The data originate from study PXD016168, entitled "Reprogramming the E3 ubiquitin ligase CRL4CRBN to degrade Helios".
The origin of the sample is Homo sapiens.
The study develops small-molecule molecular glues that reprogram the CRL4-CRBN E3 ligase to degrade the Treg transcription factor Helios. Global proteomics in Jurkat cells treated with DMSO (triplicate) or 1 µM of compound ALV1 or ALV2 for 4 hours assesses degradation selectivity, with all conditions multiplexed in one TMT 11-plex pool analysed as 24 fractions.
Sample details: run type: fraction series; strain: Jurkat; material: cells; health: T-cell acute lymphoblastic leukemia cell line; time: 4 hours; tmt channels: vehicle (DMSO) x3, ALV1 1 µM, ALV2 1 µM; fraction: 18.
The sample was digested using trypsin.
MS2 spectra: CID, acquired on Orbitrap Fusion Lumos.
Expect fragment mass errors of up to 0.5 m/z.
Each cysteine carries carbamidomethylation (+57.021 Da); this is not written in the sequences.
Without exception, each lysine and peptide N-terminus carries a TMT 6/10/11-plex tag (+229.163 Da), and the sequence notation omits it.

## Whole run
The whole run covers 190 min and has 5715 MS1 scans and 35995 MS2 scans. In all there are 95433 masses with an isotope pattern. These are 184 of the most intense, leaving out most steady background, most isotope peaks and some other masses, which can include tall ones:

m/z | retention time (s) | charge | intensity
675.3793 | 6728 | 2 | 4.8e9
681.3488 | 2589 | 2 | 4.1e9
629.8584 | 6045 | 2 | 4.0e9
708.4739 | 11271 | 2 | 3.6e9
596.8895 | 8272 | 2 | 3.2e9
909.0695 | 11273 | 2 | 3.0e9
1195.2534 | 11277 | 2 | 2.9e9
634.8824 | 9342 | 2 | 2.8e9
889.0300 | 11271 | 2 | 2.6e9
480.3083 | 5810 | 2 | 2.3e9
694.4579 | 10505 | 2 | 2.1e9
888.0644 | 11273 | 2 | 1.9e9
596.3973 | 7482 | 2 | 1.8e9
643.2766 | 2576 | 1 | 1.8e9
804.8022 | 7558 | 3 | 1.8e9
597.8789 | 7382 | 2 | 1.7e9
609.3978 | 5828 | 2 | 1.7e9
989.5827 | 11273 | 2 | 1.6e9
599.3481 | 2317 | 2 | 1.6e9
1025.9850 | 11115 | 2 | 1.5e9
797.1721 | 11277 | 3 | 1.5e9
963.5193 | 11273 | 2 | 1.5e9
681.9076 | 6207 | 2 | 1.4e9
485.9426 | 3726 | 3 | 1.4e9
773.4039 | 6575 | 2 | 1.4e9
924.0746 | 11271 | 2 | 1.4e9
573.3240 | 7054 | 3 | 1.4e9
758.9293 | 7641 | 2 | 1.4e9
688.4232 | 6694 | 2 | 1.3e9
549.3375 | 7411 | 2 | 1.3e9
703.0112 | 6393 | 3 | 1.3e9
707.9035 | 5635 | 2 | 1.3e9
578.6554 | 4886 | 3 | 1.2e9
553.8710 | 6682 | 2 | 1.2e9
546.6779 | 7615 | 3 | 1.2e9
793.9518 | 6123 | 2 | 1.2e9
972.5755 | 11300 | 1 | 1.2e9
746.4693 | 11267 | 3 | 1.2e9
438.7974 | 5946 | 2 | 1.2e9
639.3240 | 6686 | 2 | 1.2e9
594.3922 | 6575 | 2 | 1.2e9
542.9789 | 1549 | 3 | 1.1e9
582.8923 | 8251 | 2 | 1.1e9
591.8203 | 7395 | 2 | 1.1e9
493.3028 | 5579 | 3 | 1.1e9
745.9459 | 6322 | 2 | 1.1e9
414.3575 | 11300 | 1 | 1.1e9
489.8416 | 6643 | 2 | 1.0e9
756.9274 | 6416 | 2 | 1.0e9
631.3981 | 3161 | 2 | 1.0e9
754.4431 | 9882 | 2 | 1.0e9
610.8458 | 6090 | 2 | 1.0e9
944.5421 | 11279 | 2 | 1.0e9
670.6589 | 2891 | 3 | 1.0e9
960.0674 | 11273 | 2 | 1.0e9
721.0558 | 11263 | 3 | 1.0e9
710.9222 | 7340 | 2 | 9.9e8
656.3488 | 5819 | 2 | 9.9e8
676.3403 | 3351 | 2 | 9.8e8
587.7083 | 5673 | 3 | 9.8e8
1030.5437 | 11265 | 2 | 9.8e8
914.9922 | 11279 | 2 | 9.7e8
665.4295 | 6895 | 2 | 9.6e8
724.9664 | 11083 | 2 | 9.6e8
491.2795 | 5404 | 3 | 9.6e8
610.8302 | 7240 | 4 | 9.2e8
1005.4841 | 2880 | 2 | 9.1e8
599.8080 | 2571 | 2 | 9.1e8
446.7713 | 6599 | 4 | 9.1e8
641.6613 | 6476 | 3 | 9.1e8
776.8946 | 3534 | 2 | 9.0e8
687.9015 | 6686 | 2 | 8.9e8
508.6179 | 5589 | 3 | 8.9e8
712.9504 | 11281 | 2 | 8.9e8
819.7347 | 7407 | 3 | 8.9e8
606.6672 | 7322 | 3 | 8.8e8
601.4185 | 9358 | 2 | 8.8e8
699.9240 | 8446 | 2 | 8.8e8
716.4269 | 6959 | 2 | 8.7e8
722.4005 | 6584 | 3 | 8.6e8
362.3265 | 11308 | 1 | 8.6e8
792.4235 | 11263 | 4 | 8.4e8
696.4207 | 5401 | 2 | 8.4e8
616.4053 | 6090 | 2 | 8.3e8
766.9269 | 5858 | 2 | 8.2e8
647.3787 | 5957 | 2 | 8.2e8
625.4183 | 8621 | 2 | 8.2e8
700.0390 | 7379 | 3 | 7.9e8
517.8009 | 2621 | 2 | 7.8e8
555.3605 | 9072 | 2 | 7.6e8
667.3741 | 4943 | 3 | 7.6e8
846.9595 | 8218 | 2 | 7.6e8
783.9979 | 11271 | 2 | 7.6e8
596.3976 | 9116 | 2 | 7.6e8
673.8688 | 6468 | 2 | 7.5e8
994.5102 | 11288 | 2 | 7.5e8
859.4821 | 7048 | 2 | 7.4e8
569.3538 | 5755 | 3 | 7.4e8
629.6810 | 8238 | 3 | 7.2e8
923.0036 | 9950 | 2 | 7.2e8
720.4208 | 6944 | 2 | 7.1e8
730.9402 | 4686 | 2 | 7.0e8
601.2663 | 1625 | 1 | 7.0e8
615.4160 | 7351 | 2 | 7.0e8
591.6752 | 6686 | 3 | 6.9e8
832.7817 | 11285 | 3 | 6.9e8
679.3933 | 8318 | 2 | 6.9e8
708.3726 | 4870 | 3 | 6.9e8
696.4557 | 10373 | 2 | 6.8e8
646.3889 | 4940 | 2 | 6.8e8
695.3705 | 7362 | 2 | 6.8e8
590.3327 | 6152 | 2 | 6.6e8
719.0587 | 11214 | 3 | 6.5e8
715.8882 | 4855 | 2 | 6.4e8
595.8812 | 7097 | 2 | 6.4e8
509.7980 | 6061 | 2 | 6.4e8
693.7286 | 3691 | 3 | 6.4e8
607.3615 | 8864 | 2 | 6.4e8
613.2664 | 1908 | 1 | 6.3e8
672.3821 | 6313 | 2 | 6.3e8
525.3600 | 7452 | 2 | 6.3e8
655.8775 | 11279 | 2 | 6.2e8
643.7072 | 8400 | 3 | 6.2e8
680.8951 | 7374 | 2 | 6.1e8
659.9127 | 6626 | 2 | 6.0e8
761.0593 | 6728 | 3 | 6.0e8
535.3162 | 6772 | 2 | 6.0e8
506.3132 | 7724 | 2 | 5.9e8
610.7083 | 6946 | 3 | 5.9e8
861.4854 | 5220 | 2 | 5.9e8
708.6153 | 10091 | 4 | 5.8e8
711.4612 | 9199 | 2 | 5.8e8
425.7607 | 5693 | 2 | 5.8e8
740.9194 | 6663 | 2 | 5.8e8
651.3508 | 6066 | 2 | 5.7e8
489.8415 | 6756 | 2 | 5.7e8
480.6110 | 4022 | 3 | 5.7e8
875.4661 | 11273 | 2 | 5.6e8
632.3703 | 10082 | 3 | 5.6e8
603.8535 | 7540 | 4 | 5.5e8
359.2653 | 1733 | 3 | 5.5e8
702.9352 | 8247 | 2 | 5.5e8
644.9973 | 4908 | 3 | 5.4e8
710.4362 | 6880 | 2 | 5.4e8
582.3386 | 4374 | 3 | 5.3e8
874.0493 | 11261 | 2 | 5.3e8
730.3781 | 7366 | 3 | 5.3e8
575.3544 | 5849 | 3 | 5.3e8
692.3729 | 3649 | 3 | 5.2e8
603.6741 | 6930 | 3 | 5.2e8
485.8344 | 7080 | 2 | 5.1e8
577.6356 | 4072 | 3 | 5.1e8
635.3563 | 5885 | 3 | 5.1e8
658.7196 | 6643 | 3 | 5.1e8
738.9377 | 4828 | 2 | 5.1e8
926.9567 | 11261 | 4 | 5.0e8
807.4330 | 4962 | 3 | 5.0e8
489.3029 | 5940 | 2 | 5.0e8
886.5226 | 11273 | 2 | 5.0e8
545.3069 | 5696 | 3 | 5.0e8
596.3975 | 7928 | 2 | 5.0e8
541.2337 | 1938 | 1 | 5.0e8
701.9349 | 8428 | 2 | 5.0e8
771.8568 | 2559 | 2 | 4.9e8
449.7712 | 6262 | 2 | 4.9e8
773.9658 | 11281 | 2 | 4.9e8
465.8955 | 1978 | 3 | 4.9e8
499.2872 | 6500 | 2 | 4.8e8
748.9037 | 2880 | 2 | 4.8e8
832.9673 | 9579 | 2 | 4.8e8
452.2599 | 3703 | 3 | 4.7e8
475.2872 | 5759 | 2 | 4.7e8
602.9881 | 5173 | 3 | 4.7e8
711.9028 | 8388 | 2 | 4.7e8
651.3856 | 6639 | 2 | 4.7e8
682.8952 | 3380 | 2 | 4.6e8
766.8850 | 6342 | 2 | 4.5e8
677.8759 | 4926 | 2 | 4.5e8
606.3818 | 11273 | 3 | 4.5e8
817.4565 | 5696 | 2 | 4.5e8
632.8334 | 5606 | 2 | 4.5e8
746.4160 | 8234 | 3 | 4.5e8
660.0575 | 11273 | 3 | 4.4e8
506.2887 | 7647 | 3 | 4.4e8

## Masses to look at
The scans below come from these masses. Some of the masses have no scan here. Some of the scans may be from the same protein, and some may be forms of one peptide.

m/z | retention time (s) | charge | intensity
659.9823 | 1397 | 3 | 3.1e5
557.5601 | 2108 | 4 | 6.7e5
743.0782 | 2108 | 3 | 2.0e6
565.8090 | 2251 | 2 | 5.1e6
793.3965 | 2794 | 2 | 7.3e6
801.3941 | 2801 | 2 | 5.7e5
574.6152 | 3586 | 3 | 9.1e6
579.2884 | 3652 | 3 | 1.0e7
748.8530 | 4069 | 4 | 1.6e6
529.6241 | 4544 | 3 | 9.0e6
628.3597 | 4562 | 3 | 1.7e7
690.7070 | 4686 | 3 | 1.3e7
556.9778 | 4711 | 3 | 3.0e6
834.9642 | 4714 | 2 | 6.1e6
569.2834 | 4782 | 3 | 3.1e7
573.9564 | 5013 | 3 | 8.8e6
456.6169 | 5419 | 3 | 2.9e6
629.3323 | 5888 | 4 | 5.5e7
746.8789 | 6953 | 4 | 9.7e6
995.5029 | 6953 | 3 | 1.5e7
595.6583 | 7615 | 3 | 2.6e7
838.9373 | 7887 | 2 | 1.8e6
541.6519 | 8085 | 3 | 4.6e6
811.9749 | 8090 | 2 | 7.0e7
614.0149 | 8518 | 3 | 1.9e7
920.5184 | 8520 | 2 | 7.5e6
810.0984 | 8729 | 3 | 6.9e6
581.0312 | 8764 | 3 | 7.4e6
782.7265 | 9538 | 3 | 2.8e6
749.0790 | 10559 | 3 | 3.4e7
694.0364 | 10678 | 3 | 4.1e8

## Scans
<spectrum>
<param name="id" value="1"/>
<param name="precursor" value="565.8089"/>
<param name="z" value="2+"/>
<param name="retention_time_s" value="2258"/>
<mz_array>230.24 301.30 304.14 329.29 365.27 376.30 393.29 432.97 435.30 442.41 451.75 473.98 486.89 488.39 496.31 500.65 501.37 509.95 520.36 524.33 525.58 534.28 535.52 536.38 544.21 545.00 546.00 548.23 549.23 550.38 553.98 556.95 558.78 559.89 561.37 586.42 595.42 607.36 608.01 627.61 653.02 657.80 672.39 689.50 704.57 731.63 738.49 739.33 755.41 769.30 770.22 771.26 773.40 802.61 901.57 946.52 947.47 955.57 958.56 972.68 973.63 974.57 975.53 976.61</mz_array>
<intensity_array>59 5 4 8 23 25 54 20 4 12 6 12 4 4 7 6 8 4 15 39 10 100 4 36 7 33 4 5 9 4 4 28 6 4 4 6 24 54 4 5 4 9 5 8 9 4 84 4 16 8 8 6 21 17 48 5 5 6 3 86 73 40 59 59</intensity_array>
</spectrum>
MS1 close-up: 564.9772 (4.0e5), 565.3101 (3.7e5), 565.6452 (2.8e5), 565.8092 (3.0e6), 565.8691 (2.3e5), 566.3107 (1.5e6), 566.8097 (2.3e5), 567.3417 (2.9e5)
Assignments: none
Leading candidate: no peptide assigned

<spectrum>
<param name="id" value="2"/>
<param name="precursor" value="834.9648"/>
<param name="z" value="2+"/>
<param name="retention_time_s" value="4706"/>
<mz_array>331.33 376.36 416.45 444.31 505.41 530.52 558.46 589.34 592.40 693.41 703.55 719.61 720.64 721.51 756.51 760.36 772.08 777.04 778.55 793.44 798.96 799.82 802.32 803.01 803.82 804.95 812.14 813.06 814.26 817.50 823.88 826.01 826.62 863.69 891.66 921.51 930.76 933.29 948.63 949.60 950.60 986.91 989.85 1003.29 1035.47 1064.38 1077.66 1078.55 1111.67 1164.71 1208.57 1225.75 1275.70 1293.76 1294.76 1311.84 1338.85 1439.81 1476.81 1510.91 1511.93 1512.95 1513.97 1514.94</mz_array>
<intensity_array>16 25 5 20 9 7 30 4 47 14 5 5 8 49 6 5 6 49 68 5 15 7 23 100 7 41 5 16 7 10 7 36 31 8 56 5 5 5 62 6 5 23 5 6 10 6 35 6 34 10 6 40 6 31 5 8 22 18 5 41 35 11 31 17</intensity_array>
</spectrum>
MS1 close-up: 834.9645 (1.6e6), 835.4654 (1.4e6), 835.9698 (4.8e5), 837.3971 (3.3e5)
Assignments:
- y1 +K, 376.36
- y2 +E, 505.41
- y3 +S, 592.40
- y5 +GE, 778.55
- y7 +GL, 948.63
- y8 +Y, 1111.67
- y9 +N, 1225.75
- y10 +L, 1338.85
- b1 +T, 331.33
- b2 +L, 444.31
- b3 +N, 558.46
- b8, 1077.66
- b9 +S, 1164.71
- b10 +E, 1293.76
- b10-18, 1275.70
- a2, 416.45
- a3, 530.52
- a4, 693.41
- a6, 863.69
- y4 or b4, 721.51
- y6 or b6, 891.66
- precursor-18^2+, 826.01
- y7 isotope, 949.60
- b8 isotope, 1078.55
- b10 isotope, 1294.76
Leading candidate: TLNYGLGESEK
P(correct): 99%
Close rivals: none in contention
From: Protein-lysine N-methyltransferase SMYD4 (SMYD4, Q8IYR2)

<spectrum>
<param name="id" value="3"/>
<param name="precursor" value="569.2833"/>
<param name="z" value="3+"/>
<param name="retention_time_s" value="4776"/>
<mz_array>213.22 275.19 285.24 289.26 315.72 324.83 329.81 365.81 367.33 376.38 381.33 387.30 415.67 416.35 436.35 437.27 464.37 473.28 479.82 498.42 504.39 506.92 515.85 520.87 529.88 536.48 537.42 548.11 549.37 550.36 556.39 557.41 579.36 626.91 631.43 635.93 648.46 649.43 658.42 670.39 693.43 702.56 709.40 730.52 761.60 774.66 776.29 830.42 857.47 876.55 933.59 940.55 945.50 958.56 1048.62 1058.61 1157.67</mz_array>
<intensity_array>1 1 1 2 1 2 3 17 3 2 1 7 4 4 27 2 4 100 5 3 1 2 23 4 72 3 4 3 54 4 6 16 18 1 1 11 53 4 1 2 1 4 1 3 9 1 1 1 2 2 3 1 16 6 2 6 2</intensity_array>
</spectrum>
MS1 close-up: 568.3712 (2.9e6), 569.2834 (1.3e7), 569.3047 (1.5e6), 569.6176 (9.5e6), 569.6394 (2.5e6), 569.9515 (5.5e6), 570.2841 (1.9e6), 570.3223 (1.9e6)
Assignments:
- y2 +NR, 289.26
- y3 +F, 436.35
- y4 +I, 549.37
- y5 +V, 648.46
- y5^2+, 324.83
- y6 +I, 761.60
- y7 +D, 876.55
- y8 +G, 933.59
- y9 +D, 1048.62
- b1 +H, 367.33
- b2 +M, 498.42
- b3 +C, 658.42
- b3^2+, 329.81
- b4^2+ +D, 387.30
- b6 +GD, 945.50
- b6^2+, 473.28
- b7 +I, 1058.61
- b7^2+, 529.88
- b8 +V, 1157.67
- b8^2+, 579.36
- b9^2+ +I, 635.93
- y9-18^2+, 515.85
- b6-18^2+, 464.37
- b7-18^2+, 520.87
- y3 isotope, 437.27
- y4 isotope, 550.36
- y5 isotope, 649.43
Leading candidate: HMCDGDIVIFNR
P(correct): 99%
Close rivals: none in contention
From: DNA-directed RNA polymerase II subunit RPB1 (POLR2A, P24928)

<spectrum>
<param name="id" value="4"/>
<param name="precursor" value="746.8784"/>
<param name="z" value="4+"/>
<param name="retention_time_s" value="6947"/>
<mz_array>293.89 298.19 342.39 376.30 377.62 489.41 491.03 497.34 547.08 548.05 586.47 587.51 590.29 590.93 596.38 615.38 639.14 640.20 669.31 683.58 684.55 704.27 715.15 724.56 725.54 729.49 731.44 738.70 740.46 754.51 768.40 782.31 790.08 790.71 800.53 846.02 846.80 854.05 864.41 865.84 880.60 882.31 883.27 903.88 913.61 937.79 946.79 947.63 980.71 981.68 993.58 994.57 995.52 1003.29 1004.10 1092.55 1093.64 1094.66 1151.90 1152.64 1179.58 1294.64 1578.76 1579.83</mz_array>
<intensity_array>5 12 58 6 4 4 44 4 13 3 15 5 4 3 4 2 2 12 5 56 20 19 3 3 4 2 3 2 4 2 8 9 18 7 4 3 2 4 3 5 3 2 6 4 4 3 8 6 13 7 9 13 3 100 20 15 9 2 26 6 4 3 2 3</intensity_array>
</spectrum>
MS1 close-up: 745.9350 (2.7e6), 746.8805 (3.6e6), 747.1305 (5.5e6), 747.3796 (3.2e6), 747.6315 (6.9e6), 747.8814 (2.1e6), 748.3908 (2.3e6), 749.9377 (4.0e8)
Assignments:
- y1 +K, 376.30
- y2 +L, 489.41
- y3 +P, 586.47
- y3^2+, 293.89
- y4 +P, 683.58
- y4^2+, 342.39
- y5 +A, 754.51
- y7 +PE, 980.71
- y7^2+, 491.03
- y10^2+ +GQI, 640.20
- y11^2+ +Q, 704.27
- y13^2+ +GV, 782.31
- y14^2+ +Q, 846.02
- y15^2+ +D, 903.88
- b5, 864.41
- b6 +E, 993.58
- b7 +V, 1092.55
- b8 +S, 1179.58
- b9 +D, 1294.64
- b11^2+ +QG, 740.46
- b12 +V, 1578.76
- b12^2+, 790.08
- b13^2+ +Q, 854.05
- b15^2+ +GQ, 946.79
- b16^2+ +I, 1003.29
- b19^2+ +PEA, 1151.90
- b11-18^2+, 731.44
- y3 isotope, 587.51
- y4 isotope, 684.55
- y7 isotope, 981.68
- b7 isotope, 1093.64
Leading candidate: CSEEEEVSDQGVQGQIPEAPPLK
P(correct): 99%
Close rivals: none in contention
From: EF-hand calcium-binding domain-containing protein 4B (CRACR2A, Q9BSW2)

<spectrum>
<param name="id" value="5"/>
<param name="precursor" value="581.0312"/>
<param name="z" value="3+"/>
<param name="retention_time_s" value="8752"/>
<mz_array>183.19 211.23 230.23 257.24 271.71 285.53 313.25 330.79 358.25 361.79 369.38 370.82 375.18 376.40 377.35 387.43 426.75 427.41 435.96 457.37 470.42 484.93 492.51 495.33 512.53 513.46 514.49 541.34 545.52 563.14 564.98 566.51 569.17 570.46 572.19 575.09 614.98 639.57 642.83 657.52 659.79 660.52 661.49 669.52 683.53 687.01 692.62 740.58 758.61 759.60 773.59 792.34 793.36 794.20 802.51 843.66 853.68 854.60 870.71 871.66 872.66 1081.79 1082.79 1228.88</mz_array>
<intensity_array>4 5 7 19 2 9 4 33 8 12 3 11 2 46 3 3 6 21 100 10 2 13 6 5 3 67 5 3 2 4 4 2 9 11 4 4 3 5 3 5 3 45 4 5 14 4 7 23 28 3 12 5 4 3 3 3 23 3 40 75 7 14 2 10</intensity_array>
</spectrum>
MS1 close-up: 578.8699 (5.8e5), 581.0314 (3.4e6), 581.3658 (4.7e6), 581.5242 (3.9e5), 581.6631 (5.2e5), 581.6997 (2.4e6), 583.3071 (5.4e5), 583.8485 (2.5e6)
Assignments:
- y1 +K, 376.40
- y2 +H, 513.46
- y2^2+, 257.24
- y3 +F, 660.52
- y3^2+, 330.79
- y4 +I, 773.59
- y4^2+, 387.43
- y5 +P, 870.71
- y5^2+, 435.96
- y6^2+ +L, 492.51
- y10^2+, 692.62
- b1 +Q, 358.25
- b2 +V, 457.37
- b3 +I, 570.46
- b4 +S, 657.52
- b5 +T, 758.61
- b6 +L, 871.66
- b7^2+ +P, 484.93
- b8 +I, 1081.79
- b9 +F, 1228.88
- b9^2+, 614.98
- b4-18, 639.57
- b5-18, 740.58
- b5-18^2+, 370.82
- b6-18, 853.68
- b6-18^2+ or y5-17^2+, 427.41
- b10^2+ or y10-18^2+, 683.53
- y1 isotope, 377.35
- y2 isotope, 514.49
- y3 isotope, 661.49
- b5 isotope, 759.60
- b6 isotope, 872.66
- b8 isotope, 1082.79
Leading candidate: QVISTLPIFHK
P(correct): 99%
Close rivals: none in contention
From: Type II inositol 1,4,5-trisphosphate 5-phosphatase (INPP5B, P32019)

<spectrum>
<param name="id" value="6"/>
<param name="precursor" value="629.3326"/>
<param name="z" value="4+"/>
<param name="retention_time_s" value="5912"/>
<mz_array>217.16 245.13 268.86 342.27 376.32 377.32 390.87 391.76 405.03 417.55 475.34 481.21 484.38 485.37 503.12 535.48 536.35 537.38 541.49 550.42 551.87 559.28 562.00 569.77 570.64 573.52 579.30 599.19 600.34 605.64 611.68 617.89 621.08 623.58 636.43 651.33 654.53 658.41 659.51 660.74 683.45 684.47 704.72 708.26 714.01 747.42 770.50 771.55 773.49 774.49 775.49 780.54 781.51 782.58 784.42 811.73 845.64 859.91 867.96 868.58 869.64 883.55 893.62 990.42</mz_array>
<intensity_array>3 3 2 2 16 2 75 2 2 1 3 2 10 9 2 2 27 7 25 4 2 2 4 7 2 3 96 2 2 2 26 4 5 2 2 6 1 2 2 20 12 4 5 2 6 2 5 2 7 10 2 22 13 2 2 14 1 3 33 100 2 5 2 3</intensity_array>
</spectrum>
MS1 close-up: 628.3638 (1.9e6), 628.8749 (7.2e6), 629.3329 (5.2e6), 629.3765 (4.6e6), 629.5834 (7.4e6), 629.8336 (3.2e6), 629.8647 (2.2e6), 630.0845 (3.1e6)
Assignments: none
Leading candidate: unassigned

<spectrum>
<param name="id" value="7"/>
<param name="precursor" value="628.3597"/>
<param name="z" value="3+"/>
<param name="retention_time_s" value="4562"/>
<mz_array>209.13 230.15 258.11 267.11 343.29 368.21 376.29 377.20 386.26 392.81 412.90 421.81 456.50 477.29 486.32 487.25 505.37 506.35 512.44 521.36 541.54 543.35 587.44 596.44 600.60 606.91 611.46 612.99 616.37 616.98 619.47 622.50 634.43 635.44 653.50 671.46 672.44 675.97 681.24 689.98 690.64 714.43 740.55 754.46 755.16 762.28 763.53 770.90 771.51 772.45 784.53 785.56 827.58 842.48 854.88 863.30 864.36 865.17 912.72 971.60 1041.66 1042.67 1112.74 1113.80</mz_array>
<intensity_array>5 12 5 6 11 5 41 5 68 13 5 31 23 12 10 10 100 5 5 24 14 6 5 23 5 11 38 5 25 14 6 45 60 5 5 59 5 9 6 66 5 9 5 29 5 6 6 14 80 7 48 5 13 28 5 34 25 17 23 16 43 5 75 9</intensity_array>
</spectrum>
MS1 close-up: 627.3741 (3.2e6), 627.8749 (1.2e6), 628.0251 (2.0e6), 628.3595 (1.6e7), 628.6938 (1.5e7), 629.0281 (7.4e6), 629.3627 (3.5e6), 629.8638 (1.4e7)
Assignments:
- y1 +K, 376.29
- y2 +E, 505.37
- y3 +E, 634.43
- y4 +H, 771.51
- y4^2+, 386.26
- y5 +A, 842.48
- y5^2+, 421.81
- y6 +E, 971.60
- y6^2+, 486.32
- y8^2+ +LQ, 606.91
- y10^2+ +SQ, 714.43
- y11^2+ +I, 770.90
- b1 +I, 343.29
- b2 +I, 456.50
- b3 +S, 543.35
- b4 +Q, 671.46
- b5 +L, 784.53
- b5^2+, 392.81
- b6 +Q, 912.72
- b7 +E, 1041.66
- b7^2+, 521.36
- b8 +A, 1112.74
- b10^2+ +HE, 689.98
- y7-18^2+, 541.54
- b4-18, 653.50
- b7-18^2+, 512.44
- y3-18 or b9-18^2+, 616.37
- b11^2+ or y4-17, 754.46
- precursor-18^3+, 622.50
- y1 isotope, 377.20
- y2 isotope, 506.35
- y3 isotope, 635.44
- b4 isotope, 672.44
- y4 isotope, 772.45
- b5 isotope, 785.56
- b7 isotope, 1042.67
- b8 isotope, 1113.80
Leading candidate: IISQLQEAHEEK
P(correct): 99%
Close rivals: none in contention
From: EF-hand calcium-binding domain-containing protein 4B (CRACR2A, Q9BSW2)

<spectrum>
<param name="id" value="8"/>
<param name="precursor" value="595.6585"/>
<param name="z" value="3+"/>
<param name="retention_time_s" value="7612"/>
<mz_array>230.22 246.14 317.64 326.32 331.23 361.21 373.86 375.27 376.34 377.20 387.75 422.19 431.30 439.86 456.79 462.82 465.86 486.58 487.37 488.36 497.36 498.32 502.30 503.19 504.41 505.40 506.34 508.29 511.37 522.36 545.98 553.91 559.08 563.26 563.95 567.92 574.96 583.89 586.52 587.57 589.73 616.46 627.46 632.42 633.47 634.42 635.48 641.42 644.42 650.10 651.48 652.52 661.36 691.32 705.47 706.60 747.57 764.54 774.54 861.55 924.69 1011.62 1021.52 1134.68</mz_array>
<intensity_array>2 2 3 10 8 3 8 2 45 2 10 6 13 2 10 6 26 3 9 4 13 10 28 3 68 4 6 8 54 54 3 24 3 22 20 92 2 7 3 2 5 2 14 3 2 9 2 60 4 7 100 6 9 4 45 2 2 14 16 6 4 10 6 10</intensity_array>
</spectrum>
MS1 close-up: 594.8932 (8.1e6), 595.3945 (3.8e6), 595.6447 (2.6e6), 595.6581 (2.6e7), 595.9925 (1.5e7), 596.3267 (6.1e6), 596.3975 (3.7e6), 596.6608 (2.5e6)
Assignments:
- y1 +K, 376.34
- y2 +Q, 504.41
- y3 +F, 651.48
- y3^2+, 326.32
- y4 +I, 764.54
- y5 +C, 924.69
- y5^2+, 462.82
- y6 +S, 1011.62
- y6^2+, 506.34
- y7^2+ +I, 563.26
- y8^2+ +Y, 644.42
- b1 +M, 361.21
- b3 +HY, 661.36
- b3^2+, 331.23
- b4 +I, 774.54
- b4^2+, 387.75
- b5 +S, 861.55
- b5^2+, 431.30
- b6 +C, 1021.52
- b6^2+, 511.37
- b7 +I, 1134.68
- b7^2+, 567.92
- b8^2+ +F, 641.42
- b9^2+ +Q, 705.47
- y2-17, 487.37
- y3-17, 634.42
- y6-18^2+, 497.36
- y7-18^2+, 553.91
- b6-18^2+, 502.30
- b8-18^2+, 632.42
- y1 isotope, 377.20
- y2-17 isotope, 488.36
- y2 isotope, 505.40
- y3 isotope, 652.52
Leading candidate: MHYISCIFQK
P(correct): 99%
Close rivals: none in contention
From: Ankyrin repeat and MYND domain-containing protein 2 (ANKMY2, Q8IV38)

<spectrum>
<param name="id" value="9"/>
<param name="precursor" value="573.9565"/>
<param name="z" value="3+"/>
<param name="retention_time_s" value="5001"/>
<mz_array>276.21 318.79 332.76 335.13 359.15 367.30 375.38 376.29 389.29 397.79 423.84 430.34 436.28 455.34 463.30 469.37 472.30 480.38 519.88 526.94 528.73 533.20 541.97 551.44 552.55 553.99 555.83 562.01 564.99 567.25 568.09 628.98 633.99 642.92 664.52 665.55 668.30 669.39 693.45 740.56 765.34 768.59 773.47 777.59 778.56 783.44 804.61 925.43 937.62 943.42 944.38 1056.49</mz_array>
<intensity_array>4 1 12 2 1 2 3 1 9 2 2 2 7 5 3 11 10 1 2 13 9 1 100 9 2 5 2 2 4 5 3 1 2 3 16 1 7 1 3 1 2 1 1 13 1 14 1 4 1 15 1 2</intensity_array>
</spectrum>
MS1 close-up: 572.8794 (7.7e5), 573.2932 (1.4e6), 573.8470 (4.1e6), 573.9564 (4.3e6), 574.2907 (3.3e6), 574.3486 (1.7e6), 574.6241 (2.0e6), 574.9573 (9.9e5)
Assignments:
- y2 +CR, 335.13
- y3 +T, 436.28
- y4 +M, 567.25
- y6 +DT, 783.44
- y7 +C, 943.42
- y7^2+, 472.30
- y8 +L, 1056.49
- y8^2+, 528.73
- b3 +HLA, 551.44
- b3^2+, 276.21
- b4 +L, 664.52
- b4^2+, 332.76
- b5 +L, 777.59
- b5^2+, 389.29
- b6 +C, 937.62
- b6^2+, 469.37
- b7^2+ +D, 526.94
- b9^2+ +TM, 642.92
- b10^2+ +T, 693.45
- y7-18, 925.43
- b9-18^2+, 633.99
- b3 isotope, 552.55
- b4 isotope, 665.55
- b5 isotope, 778.56
- y7 isotope, 944.38
Leading candidate: HLALLCDTMTCR
P(correct): 99%
Close rivals: none in contention
From: DNA-directed RNA polymerase II subunit RPB1 (POLR2A, P24928)

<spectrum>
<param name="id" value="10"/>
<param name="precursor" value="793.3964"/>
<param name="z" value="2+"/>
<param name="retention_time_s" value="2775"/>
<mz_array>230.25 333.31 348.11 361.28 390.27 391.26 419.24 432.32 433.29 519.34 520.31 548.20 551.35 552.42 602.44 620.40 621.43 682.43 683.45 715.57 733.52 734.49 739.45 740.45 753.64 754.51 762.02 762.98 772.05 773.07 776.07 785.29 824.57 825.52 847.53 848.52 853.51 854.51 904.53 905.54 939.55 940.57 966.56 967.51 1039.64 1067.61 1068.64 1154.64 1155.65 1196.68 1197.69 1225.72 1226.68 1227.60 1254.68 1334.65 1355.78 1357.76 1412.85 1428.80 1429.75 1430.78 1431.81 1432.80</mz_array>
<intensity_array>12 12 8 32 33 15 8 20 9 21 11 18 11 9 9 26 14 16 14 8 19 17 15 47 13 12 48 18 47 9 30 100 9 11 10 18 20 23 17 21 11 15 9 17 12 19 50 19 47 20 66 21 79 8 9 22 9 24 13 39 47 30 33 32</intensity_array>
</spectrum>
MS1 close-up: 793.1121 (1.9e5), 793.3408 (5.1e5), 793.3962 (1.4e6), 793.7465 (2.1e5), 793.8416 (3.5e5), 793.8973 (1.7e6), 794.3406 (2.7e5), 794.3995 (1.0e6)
Assignments:
- y4, 390.27
- y6 +YE, 682.43
- y7 +G, 739.45
- y8 +N, 853.51
- y9 +I, 966.56
- y11 +ST, 1154.64
- y12 +A, 1225.72
- b1 +M, 361.28
- b2 +A, 432.32
- b4 +ST, 620.40
- b5 +I, 733.52
- b6 +N, 847.53
- b7 +G, 904.53
- b9 +YE, 1196.68
- b4-18, 602.44
- a8, 1039.64
- a1 or y3, 333.31
- y5 or b3, 519.34
- y10 or b8, 1067.61
- precursor-17^2+, 785.29
- b4 isotope, 621.43
Leading candidate: MASTINGYEGTGR
P(correct): 99%
Close rivals: none in contention
From: RNA cytidine acetyltransferase (NAT10, Q9H0A0)

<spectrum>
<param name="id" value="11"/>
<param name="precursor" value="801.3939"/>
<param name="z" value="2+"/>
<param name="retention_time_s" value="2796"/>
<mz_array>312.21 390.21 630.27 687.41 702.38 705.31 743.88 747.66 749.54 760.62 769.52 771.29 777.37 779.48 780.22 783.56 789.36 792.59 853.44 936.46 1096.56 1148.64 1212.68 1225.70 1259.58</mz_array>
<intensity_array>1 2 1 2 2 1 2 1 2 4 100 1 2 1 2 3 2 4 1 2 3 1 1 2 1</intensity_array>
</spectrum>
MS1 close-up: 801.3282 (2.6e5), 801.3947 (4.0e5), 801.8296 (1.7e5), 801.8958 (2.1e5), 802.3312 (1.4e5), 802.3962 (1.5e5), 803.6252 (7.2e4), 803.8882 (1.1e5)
Against scan 10, this peptide measures about 16.00 Da heavier. Shared peaks include scan 10's y12. Shifted by that mass: that scan's b5 to 749.54, b9 to 1212.68.
Assignments:
- y12, 1225.70
- b5, 749.54
- b9, 1212.68
- precursor-18^2+, 792.59
Leading candidate: M[+15.9949]ASTINGYEGTGR
P(correct): 70%
Close rivals: none in contention
From: RNA cytidine acetyltransferase (NAT10, Q9H0A0), if the peptide is right

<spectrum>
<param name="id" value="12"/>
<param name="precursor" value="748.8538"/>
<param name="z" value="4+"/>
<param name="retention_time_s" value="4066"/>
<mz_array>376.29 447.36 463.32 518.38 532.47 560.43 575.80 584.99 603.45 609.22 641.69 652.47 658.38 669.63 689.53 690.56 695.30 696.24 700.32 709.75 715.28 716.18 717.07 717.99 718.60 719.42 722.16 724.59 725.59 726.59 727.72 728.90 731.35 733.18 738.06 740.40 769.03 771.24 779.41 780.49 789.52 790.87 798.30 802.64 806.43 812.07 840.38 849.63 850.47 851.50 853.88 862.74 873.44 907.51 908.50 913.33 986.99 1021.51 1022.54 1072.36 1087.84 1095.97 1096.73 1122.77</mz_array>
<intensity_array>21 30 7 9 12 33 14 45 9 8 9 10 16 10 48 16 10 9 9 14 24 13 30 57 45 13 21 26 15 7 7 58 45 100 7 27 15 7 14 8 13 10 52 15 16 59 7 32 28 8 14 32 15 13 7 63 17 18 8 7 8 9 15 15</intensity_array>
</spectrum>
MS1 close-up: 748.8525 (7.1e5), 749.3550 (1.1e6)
Assignments:
- y1 +K, 376.29
- y2 +A, 447.36
- y3 +L, 560.43
- y4 +E, 689.53
- y5 +I, 802.64
- y10^2+, 669.63
- y11^2+ +P, 717.99
- y12^2+ +C, 798.30
- y13^2+ +E, 862.74
- y14^2+ +T, 913.33
- y15^3+ +M[+15.9949], 658.38
- y17^2+ +GN, 1072.36
- b2 +CQ, 518.38
- b4 +TC, 779.41
- b6 +AG, 907.51
- b7 +N, 1021.51
- b8^2+ +M[+15.9949], 584.99
- b17^2+, 1095.97
- b17^3+, 731.35
- b19^3+ +IE, 812.07
- b20^3+ +L, 849.63
- y4 isotope, 690.56
- b4 isotope, 780.49
- b6 isotope, 908.50
- b7 isotope, 1022.54
Leading candidate: CQTCAGNM[+15.9949]TECPGHFGHIELAK
P(correct): 99%
Close rivals: none in contention
From: DNA-directed RNA polymerase II subunit RPB1 (POLR2A, P24928)

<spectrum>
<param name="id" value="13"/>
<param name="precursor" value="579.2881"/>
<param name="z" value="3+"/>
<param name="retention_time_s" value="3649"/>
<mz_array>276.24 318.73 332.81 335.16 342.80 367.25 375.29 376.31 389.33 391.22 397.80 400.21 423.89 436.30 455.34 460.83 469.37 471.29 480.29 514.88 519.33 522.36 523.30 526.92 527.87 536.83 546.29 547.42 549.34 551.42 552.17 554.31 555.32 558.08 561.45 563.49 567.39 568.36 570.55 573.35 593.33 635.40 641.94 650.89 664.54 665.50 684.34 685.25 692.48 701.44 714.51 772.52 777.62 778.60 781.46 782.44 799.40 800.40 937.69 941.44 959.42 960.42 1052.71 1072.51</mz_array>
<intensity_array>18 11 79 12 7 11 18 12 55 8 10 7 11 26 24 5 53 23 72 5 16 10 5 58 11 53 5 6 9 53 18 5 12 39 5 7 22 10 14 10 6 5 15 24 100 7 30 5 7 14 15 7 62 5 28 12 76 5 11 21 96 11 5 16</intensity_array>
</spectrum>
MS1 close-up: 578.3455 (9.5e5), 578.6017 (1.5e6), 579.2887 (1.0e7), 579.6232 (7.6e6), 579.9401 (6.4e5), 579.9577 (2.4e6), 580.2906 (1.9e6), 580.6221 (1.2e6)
Compared with scan 9, the neutral mass is about 15.99 Da heavier. Recurring here: that scan's b4^2+, b5, b5^2+, b6, b6^2+, b7^2+, y2 and y3. Shifted by that mass, divided by the ion's charge: scan 9's b9^2+ to 650.89, b10^2+ to 701.44, y6 to 799.40, y7 to 959.42, y8 to 1072.51.
Assignments:
- y2 +CR, 335.16
- y3 +T, 436.30
- y5 +TM[+15.9949], 684.34
- y5^2+, 342.80
- y6 +D, 799.40
- y6^2+, 400.21
- y7 +C, 959.42
- y8 +L, 1072.51
- y8^2+, 536.83
- y9^2+ +L, 593.33
- b1 +H, 367.25
- b3 +LA, 551.42
- b3^2+, 276.24
- b4 +L, 664.54
- b4^2+, 332.81
- b5 +L, 777.62
- b5^2+, 389.33
- b6 +C, 937.69
- b6^2+, 469.37
- b7 +D, 1052.71
- b7^2+, 526.92
- b9^2+ +TM[+15.9949], 650.89
- b10^2+ +T, 701.44
- b11^2+ +C, 781.46
- y6-18^2+, 391.22
- y7-18, 941.44
- y7-18^2+, 471.29
- b9-18^2+, 641.94
- b10-18^2+, 692.48
- b11-18^2+, 772.52
- y7^2+ or b2, 480.29
- precursor-18^3+, 573.35
- b4 isotope, 665.50
- y5 isotope, 685.25
- b5 isotope, 778.60
- y6 isotope, 800.40
- y7 isotope, 960.42
Leading candidate: HLALLCDTM[+15.9949]TCR
P(correct): 99%
Close rivals: none in contention
From: DNA-directed RNA polymerase II subunit RPB1 (POLR2A, P24928)

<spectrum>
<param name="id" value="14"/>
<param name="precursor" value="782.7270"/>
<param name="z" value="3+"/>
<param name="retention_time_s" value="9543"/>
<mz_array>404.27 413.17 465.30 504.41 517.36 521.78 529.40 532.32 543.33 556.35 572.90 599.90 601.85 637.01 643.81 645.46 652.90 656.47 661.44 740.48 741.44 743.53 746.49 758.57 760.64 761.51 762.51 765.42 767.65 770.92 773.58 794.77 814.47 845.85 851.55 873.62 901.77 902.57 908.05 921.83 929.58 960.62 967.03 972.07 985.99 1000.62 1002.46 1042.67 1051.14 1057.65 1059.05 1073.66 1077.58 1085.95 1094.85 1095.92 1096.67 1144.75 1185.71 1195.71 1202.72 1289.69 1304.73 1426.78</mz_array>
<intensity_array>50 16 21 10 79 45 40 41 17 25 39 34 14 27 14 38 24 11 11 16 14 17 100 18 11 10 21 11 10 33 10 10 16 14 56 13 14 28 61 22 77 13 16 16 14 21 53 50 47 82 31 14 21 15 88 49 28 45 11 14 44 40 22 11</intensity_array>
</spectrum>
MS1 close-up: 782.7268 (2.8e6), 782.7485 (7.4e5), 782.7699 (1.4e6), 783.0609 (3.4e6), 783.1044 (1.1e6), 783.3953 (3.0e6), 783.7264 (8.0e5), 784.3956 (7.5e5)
Assignments:
- y4, 404.27
- y5 +Q, 532.32
- y6 +L, 645.46
- y7 +L, 758.57
- y8 +D, 873.62
- y9 +S, 960.62
- y10 +P, 1057.65
- y10^2+, 529.40
- y11 +S, 1144.75
- y11^2+, 572.90
- y12 +C, 1304.73
- y12^2+, 652.90
- b3 +MGV, 517.36
- b5 +PE, 743.53
- b6 +A, 814.47
- b7 +D, 929.58
- b8 +L, 1042.67
- b9 +C, 1202.72
- b10 +S, 1289.69
- b14^2+, 851.55
- b15^2+ +L, 908.05
- b16^2+ +Q, 972.07
- b17^2+ +G, 1000.62
- b18^2+ +T, 1051.14
- y7-18, 740.48
- b19-18^2+, 1077.58
Leading candidate: MGVPEADLCSPSDLLQGTAR
P(correct): 99%
Close rivals: none in contention
From: Leucine-rich repeat and calponin homology domain-containing protein 4 (LRCH4, O75427)

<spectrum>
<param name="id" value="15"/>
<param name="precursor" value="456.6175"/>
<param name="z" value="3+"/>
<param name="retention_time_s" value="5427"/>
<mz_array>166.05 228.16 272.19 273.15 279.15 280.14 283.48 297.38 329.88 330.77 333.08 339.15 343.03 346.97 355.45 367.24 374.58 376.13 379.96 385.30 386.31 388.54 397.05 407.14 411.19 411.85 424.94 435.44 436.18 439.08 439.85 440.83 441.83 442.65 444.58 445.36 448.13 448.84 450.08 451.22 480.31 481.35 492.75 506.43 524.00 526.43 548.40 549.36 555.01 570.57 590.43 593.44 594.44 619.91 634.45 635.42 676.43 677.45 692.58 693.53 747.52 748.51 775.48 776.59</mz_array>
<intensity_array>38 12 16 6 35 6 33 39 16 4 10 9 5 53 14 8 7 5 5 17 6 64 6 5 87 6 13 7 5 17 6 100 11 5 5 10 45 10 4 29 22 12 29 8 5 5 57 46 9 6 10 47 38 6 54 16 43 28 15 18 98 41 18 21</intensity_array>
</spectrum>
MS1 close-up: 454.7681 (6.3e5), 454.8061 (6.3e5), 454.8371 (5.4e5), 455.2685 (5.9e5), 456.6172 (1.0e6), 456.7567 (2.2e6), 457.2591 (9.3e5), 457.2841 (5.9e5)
Assignments:
- y2 +PR, 272.19
- y3 +L, 385.30
- y4 +Y, 548.40
- y5 +Q, 676.43
- y6 +V, 775.48
- y6^2+, 388.54
- b2 +HL, 480.31
- b3 +I, 593.44
- b3^2+, 297.38
- b4 +V, 692.58
- b4^2+, 346.97
- b5^2+ +Q, 411.19
- y5^2+ or a1, 339.15
- y3 isotope, 386.31
Leading candidate: HLIVQYLPR
P(correct): 99%
Close rivals: none in contention
From: Small G protein signaling modulator 3 (SGSM3, Q96HU1)

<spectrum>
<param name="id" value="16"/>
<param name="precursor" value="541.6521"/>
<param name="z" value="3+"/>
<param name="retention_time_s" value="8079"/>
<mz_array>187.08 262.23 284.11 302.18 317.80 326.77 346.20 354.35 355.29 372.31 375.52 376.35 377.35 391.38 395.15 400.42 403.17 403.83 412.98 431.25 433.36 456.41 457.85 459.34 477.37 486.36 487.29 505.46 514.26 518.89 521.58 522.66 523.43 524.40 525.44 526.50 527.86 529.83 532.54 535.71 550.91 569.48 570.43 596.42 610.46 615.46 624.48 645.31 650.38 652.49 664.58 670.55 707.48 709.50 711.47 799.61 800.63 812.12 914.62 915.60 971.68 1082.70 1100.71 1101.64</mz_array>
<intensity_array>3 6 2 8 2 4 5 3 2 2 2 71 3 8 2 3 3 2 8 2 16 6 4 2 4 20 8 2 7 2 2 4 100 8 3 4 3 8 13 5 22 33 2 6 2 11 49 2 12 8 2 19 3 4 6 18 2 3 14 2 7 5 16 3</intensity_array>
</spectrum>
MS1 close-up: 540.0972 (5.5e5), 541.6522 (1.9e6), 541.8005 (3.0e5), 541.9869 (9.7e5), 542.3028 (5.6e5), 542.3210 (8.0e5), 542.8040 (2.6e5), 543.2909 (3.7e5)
Assignments:
- y1 +K, 376.35
- y2 +F, 523.43
- y2^2+, 262.23
- y4 +GE, 709.50
- y5^2+ +D, 412.98
- y7^2+ +TE, 527.86
- b2 +II, 456.41
- b3 +I, 569.48
- b4 +T, 670.55
- b5 +E, 799.61
- b5^2+, 400.42
- b6 +D, 914.62
- b6^2+, 457.85
- b7 +G, 971.68
- b7^2+, 486.36
- b8 +E, 1100.71
- b8^2+, 550.91
- b9^2+ +F, 624.48
- y2-18, 505.46
- b5-18^2+, 391.38
- b8-18, 1082.70
- b9-18^2+, 615.46
- y1 isotope, 377.35
- y2 isotope, 524.40
- b3 isotope, 570.43
- b5 isotope, 800.63
- b6 isotope, 915.60
- b8 isotope, 1101.64
Leading candidate: IIITEDGEFK
P(correct): 99%
Close rivals: none in contention
From: DNA-directed RNA polymerase II subunit RPB1 (POLR2A, P24928)

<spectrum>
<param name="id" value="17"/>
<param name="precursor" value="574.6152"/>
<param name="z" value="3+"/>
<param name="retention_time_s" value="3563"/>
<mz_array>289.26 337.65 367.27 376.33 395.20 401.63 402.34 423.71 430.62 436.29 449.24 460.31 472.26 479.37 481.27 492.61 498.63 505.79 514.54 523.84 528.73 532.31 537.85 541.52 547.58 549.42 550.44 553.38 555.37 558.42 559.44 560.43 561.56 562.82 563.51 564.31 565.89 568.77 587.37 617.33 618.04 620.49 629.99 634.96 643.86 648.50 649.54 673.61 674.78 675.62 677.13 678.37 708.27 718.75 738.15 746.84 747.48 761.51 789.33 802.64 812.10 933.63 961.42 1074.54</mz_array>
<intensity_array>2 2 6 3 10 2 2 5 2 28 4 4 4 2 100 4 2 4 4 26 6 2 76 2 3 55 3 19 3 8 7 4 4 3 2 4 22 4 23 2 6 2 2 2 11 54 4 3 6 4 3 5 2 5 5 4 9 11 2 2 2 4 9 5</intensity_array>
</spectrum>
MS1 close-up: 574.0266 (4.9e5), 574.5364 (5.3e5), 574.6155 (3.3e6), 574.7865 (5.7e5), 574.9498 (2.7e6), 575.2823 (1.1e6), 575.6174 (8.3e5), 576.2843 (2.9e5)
Compared with scan 3, the neutral mass is about 16.00 Da heavier. Shared peaks include scan 3's b1, y2, y3, y4, y5, y6 and y8. Shifted by that mass, divided by the ion's charge: scan 3's b4^2+ to 395.20, b6 to 961.42, b6^2+ to 481.27, b7 to 1074.54, b7^2+ to 537.85.
Assignments:
- y2 +NR, 289.26
- y3 +F, 436.29
- y4 +I, 549.42
- y5 +V, 648.50
- y6 +I, 761.51
- y8 +GD, 933.63
- y11^2+ +M[+15.9949]CD, 678.37
- b1 +H, 367.27
- b4^2+ +M[+15.9949]CD, 395.20
- b5^2+ +G, 423.71
- b6 +D, 961.42
- b6^2+, 481.27
- b7 +I, 1074.54
- b7^2+, 537.85
- b8^2+ +V, 587.37
- b9^2+ +I, 643.86
- y4-17, 532.31
- y4 isotope, 550.44
- y5 isotope, 649.54
Leading candidate: HM[+15.9949]CDGDIVIFNR
P(correct): 99%
Close rivals: none in contention
From: DNA-directed RNA polymerase II subunit RPB1 (POLR2A, P24928)

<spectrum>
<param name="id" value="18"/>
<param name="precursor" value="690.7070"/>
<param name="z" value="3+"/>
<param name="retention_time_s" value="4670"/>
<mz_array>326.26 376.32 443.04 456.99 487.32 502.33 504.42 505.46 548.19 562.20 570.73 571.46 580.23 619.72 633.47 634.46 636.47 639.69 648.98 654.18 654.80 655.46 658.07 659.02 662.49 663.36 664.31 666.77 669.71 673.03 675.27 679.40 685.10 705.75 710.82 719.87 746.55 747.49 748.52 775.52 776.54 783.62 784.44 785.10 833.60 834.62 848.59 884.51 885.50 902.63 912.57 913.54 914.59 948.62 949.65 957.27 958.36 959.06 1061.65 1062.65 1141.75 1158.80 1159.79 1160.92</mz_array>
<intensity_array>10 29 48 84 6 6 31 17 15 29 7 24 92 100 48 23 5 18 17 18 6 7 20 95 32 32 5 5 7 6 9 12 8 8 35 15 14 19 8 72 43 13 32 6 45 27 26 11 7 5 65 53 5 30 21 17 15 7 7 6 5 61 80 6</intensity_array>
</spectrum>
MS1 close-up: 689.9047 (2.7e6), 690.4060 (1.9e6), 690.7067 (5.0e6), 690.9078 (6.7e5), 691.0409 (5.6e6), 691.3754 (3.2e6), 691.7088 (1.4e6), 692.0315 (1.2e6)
Assignments:
- y1 +K, 376.32
- y2 +Q, 504.42
- y3 +E, 633.47
- y4 +L, 746.55
- y5 +S, 833.60
- y6 +D, 948.62
- y7 +L, 1061.65
- y8 +P, 1158.80
- y8^2+, 580.23
- y11^2+ +CLH, 785.10
- b4, 502.33
- b5 +C, 662.49
- b6 +L, 775.52
- b7 +H, 912.57
- b7^2+, 456.99
- b9^2+ +PL, 562.20
- b10^2+ +D, 619.72
- y2-17, 487.32
- y8-17, 1141.75
- y9-18^2+, 639.69
- b11-18^2+, 654.18
- a6, 747.49
- precursor-18^3+, 685.10
- y3 isotope, 634.46
- b6 isotope, 776.54
- y5 isotope, 834.62
- y6 isotope, 949.65
Leading candidate: GSGACLHPLDSLEQK
P(correct): 99%
Close rivals: none in contention
From: EF-hand calcium-binding domain-containing protein 4B (CRACR2A, Q9BSW2)

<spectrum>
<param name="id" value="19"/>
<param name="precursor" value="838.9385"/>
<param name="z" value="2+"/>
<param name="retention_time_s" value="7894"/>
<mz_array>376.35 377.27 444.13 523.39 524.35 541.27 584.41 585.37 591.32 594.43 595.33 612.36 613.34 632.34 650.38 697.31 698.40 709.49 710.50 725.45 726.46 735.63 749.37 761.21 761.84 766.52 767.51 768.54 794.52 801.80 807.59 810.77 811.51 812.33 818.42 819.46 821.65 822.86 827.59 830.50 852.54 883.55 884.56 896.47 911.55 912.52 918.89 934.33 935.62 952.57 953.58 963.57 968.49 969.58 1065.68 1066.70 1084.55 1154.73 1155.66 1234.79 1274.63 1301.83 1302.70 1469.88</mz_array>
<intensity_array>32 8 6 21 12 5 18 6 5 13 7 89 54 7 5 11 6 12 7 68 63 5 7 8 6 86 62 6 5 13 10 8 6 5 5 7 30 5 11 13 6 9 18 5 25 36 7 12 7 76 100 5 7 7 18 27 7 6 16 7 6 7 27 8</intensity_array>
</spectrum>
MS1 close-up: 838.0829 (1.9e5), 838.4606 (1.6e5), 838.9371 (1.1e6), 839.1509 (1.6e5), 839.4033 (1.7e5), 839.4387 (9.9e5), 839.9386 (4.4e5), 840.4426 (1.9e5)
Assignments:
- y1 +K, 376.35
- y2 +F, 523.39
- y3 +A, 594.43
- y4 +D, 709.49
- y6 +SS, 883.55
- b4, 794.52
- b6 +SS, 968.49
- b8 +DA, 1154.73
- b9 +F, 1301.83
- b7-18, 1065.68
- b7-17, 1066.70
- a4, 766.52
- y1 isotope, 377.27
- y3 isotope, 595.33
- y4 isotope, 710.50
Leading candidate: WTYNSSDAFK
P(correct): 75%
Close rivals: none in contention
From: Sodium channel regulatory subunit beta-4 (SCN4B, Q8IWT1), if the peptide is right

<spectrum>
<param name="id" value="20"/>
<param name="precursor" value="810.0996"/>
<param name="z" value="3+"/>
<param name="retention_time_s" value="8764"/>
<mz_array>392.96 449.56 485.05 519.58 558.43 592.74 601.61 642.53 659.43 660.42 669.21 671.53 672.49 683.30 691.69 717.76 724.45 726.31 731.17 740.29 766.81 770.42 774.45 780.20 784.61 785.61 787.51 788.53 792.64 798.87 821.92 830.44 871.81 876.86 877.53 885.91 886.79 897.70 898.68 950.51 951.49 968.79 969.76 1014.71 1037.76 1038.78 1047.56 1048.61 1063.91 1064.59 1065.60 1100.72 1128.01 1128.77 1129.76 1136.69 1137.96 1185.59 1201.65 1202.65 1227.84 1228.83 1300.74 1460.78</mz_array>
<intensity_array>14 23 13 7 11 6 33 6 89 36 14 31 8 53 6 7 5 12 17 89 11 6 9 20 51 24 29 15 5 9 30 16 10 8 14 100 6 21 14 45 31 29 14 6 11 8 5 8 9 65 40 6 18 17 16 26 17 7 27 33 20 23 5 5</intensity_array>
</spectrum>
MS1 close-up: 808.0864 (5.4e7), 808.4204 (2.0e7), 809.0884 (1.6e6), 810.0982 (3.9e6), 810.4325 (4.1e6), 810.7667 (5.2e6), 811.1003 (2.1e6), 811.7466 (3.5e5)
Assignments:
- y5, 659.43
- y6 +Q, 787.51
- y7 +Y, 950.51
- y8 +N, 1064.59
- y9 +H, 1201.65
- y9^2+, 601.61
- y10 +V, 1300.74
- y11 +C, 1460.78
- y12^2+ +A, 766.81
- b3 +SQL, 558.43
- b4 +L, 671.53
- b5 +L, 784.61
- b5^2+, 392.96
- b6 +L, 897.70
- b6^2+, 449.56
- b7 +A, 968.79
- b7^2+, 485.05
- b9 +CV, 1227.84
- b10^2+ +H, 683.30
- b11^2+ +N, 740.29
- b12^2+ +Y, 821.92
- b13^2+ +Q, 885.91
- b16^2+ +PCV, 1063.91
- b17^2+ +Q, 1128.01
- y6-17, 770.42
- a8, 1100.72
- y11^2+ or b11-18^2+, 731.17
- y5 isotope, 660.42
- b4 isotope, 672.49
- b5 isotope, 785.61
- y6 isotope, 788.53
- b6 isotope, 898.68
- y7 isotope, 951.49
- b7 isotope, 969.76
- y8 isotope, 1065.60
Leading candidate: SQLLLLACVHNYQPCVQR
P(correct): 99%
Close rivals: none in contention
From: Endoplasmic reticulum aminopeptidase 1 (ERAP1, Q9NZ08)

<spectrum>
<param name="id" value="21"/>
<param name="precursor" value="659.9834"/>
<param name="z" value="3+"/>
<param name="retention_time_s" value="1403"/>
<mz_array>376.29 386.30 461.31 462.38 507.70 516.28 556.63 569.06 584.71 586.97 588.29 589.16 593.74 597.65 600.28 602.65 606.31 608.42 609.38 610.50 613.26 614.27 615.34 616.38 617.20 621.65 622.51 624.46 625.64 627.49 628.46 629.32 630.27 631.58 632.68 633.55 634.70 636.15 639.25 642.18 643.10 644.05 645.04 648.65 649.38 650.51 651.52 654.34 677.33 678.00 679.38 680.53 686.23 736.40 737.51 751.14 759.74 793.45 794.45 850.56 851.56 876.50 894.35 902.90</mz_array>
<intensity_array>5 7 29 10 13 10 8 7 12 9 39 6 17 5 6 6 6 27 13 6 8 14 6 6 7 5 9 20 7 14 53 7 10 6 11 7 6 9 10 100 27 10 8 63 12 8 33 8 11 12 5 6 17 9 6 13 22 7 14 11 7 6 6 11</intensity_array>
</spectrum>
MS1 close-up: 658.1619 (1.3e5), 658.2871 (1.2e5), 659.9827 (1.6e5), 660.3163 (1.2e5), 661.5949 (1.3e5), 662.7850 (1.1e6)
Assignments:
- y4, 461.31
- y5 +F, 608.42
- y6 +A, 679.38
- y7 +G, 736.40
- y8 +G, 793.45
- y9 +G, 850.56
- y12^2+ +N[+0.9840]GN, 569.06
- b2 +GV, 386.30
- b5 +GGN, 614.27
- b12^2+, 593.74
- b15^2+ +GGA, 686.23
- y13-18^2+, 588.29
- y4 isotope, 462.38
- y5 isotope, 609.38
- b5 isotope, 615.34
- y9 isotope, 851.56
Leading candidate: GVGGNNGGN[+0.9840]GNGGGAFSQAR
P(correct): 45%
Close rivals: GVGGNN[+0.9840]GGNGNGGGAFSQAR (confidence 30%); GVGGNNGGNGN[+0.9840]GGGAFSQAR (confidence 15%)
The doubt is over which residue is modified.
From: Transcription factor Sp1 (SP1, P08047)

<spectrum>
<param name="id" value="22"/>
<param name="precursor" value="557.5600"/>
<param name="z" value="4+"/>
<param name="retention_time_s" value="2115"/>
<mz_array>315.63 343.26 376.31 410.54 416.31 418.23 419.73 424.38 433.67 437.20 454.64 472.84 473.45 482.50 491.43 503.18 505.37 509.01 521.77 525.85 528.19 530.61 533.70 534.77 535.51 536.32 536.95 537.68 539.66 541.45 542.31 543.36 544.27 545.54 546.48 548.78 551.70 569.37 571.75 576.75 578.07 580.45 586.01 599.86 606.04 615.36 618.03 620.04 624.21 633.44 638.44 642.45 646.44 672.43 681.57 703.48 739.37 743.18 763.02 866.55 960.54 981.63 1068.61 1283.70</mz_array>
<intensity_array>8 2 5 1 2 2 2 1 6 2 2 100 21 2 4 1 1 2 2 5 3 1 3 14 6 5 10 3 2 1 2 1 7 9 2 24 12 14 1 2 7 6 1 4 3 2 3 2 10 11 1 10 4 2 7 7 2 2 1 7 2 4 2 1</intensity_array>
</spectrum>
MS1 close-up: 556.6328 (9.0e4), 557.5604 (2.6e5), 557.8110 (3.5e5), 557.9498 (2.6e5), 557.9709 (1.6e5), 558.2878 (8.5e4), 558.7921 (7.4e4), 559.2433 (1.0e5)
Assignments:
- y1 +K, 376.31
- y4^2+ +PNK, 472.84
- y5^2+ +Q, 536.95
- y6^2+ +S, 580.45
- y7^2+ +S, 624.21
- y8^2+ +D, 681.57
- b3 +DVT, 545.54
- b4 +T, 646.44
- b5 +G, 703.48
- b6 +Y, 866.55
- b7 +D, 981.63
- b7^2+, 491.43
- b8 +S, 1068.61
- b8^2+, 534.77
- b10 +SQ, 1283.70
- b10^2+, 642.45
- y8-18^2+, 672.43
- b7-18^2+, 482.50
- b8-18^2+, 525.85
- b9-18^2+, 569.37
- b10-18^2+, 633.44
- b3 isotope, 546.48
Leading candidate: DVTTGYDSSQPNKK
P(correct): 99%
Close rivals: none in contention
From: Glucose 1,6-bisphosphate synthase (PGM2L1, Q6PCE3)

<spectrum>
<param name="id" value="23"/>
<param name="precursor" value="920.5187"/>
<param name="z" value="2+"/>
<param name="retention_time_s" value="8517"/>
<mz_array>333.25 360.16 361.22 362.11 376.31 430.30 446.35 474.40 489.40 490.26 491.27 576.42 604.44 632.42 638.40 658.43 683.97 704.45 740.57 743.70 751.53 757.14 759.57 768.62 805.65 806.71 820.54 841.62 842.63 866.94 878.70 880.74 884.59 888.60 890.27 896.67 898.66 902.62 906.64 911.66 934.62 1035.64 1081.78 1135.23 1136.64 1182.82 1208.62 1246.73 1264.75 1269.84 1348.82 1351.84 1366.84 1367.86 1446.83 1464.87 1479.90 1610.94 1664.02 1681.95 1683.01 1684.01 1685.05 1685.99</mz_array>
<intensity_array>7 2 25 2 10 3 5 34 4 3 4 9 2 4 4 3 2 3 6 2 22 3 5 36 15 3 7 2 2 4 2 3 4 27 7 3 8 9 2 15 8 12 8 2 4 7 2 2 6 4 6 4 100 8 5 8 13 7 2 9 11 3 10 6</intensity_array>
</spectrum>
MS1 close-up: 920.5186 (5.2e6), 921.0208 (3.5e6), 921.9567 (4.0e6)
Assignments:
- y1 +K, 376.31
- y2 +L, 489.40
- y3 +S, 576.42
- y4 +Q, 704.45
- y5 +T, 805.65
- y6 +E, 934.62
- y7 +F, 1081.78
- y8 +T, 1182.82
- y9 +S, 1269.84
- y10 +P, 1366.84
- y10^2+, 683.97
- y11 +L, 1479.90
- y11^2+, 740.57
- b1 +M, 361.22
- b2 +L, 474.40
- b4 +PS, 658.43
- b5 +T, 759.57
- b6 +F, 906.64
- b7 +E, 1035.64
- b8 +T, 1136.64
- b9 +Q, 1264.75
- b10 +S, 1351.84
- b11 +L, 1464.87
- y10-18, 1348.82
- b6-18, 888.60
- b9-18, 1246.73
- b11-18, 1446.83
- a1, 333.25
- a2, 446.35
- precursor-18^2+, 911.66
- b1 isotope, 362.11
- y5 isotope, 806.71
- y10 isotope, 1367.86
Leading candidate: MLPSTFETQSLK
P(correct): 99%
Close rivals: none in contention
From: Mitochondrial proton/calcium exchanger protein (LETM1, O95202)

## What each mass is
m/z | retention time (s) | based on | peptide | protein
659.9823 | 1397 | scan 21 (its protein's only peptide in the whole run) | GVGGNNGGN[+0.9840]GNGGGAFSQAR (site uncertain) | SP1 (rests on one peptide)
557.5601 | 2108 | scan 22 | DVTTGYDSSQPNKK | PGM2L1
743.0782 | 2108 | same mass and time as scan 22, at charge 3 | DVTTGYDSSQPNKK | PGM2L1
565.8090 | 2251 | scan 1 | unlabelled | -
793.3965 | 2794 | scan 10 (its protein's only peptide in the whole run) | MASTINGYEGTGR | NAT10 (rests on one peptide)
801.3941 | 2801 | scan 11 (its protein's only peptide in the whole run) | M[+15.9949]ASTINGYEGTGR (uncertain) | NAT10, if the peptide is right (rests on one peptide)
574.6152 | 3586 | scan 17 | HM[+15.9949]CDGDIVIFNR | POLR2A
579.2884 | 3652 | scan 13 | HLALLCDTM[+15.9949]TCR | POLR2A
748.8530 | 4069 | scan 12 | CQTCAGNM[+15.9949]TECPGHFGHIELAK | POLR2A
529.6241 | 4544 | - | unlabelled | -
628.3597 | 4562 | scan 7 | IISQLQEAHEEK | CRACR2A
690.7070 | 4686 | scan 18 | GSGACLHPLDSLEQK | CRACR2A
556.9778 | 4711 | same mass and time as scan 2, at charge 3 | TLNYGLGESEK | SMYD4
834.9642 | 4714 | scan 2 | TLNYGLGESEK | SMYD4
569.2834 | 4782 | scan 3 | HMCDGDIVIFNR | POLR2A
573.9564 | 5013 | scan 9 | HLALLCDTMTCR | POLR2A
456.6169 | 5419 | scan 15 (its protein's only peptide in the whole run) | HLIVQYLPR | SGSM3 (rests on one peptide)
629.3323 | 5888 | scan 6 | unlabelled | -
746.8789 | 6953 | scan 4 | CSEEEEVSDQGVQGQIPEAPPLK | CRACR2A
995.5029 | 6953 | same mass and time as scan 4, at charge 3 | CSEEEEVSDQGVQGQIPEAPPLK | CRACR2A
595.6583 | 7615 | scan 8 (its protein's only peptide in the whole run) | MHYISCIFQK | ANKMY2 (rests on one peptide)
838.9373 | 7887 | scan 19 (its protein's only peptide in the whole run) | WTYNSSDAFK (uncertain) | SCN4B, if the peptide is right (rests on one peptide)
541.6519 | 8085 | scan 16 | IIITEDGEFK | POLR2A
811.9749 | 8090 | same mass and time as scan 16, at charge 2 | IIITEDGEFK | POLR2A
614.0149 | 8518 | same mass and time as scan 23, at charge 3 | MLPSTFETQSLK | LETM1
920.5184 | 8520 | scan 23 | MLPSTFETQSLK | LETM1
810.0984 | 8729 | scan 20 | SQLLLLACVHNYQPCVQR | ERAP1
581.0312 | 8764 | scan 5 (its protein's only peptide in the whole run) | QVISTLPIFHK | INPP5B (rests on one peptide)
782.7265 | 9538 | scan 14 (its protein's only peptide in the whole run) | MGVPEADLCSPSDLLQGTAR | LRCH4 (rests on one peptide)
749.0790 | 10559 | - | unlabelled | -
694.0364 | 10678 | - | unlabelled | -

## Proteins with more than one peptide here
- Scans 3, 9, 12, 13, 16 and 17: 4 peptides of DNA-directed RNA polymerase II subunit RPB1 (POLR2A, P24928). These scans cover residues 71-92, 449-460, 1320-1329 and 1397-1408 of its 1970 residues.
- Scans 4, 7 and 18: 3 peptides of EF-hand calcium-binding domain-containing protein 4B (CRACR2A, Q9BSW2). These scans cover residues 25-39, 204-215 and 494-516 of its 731 residues.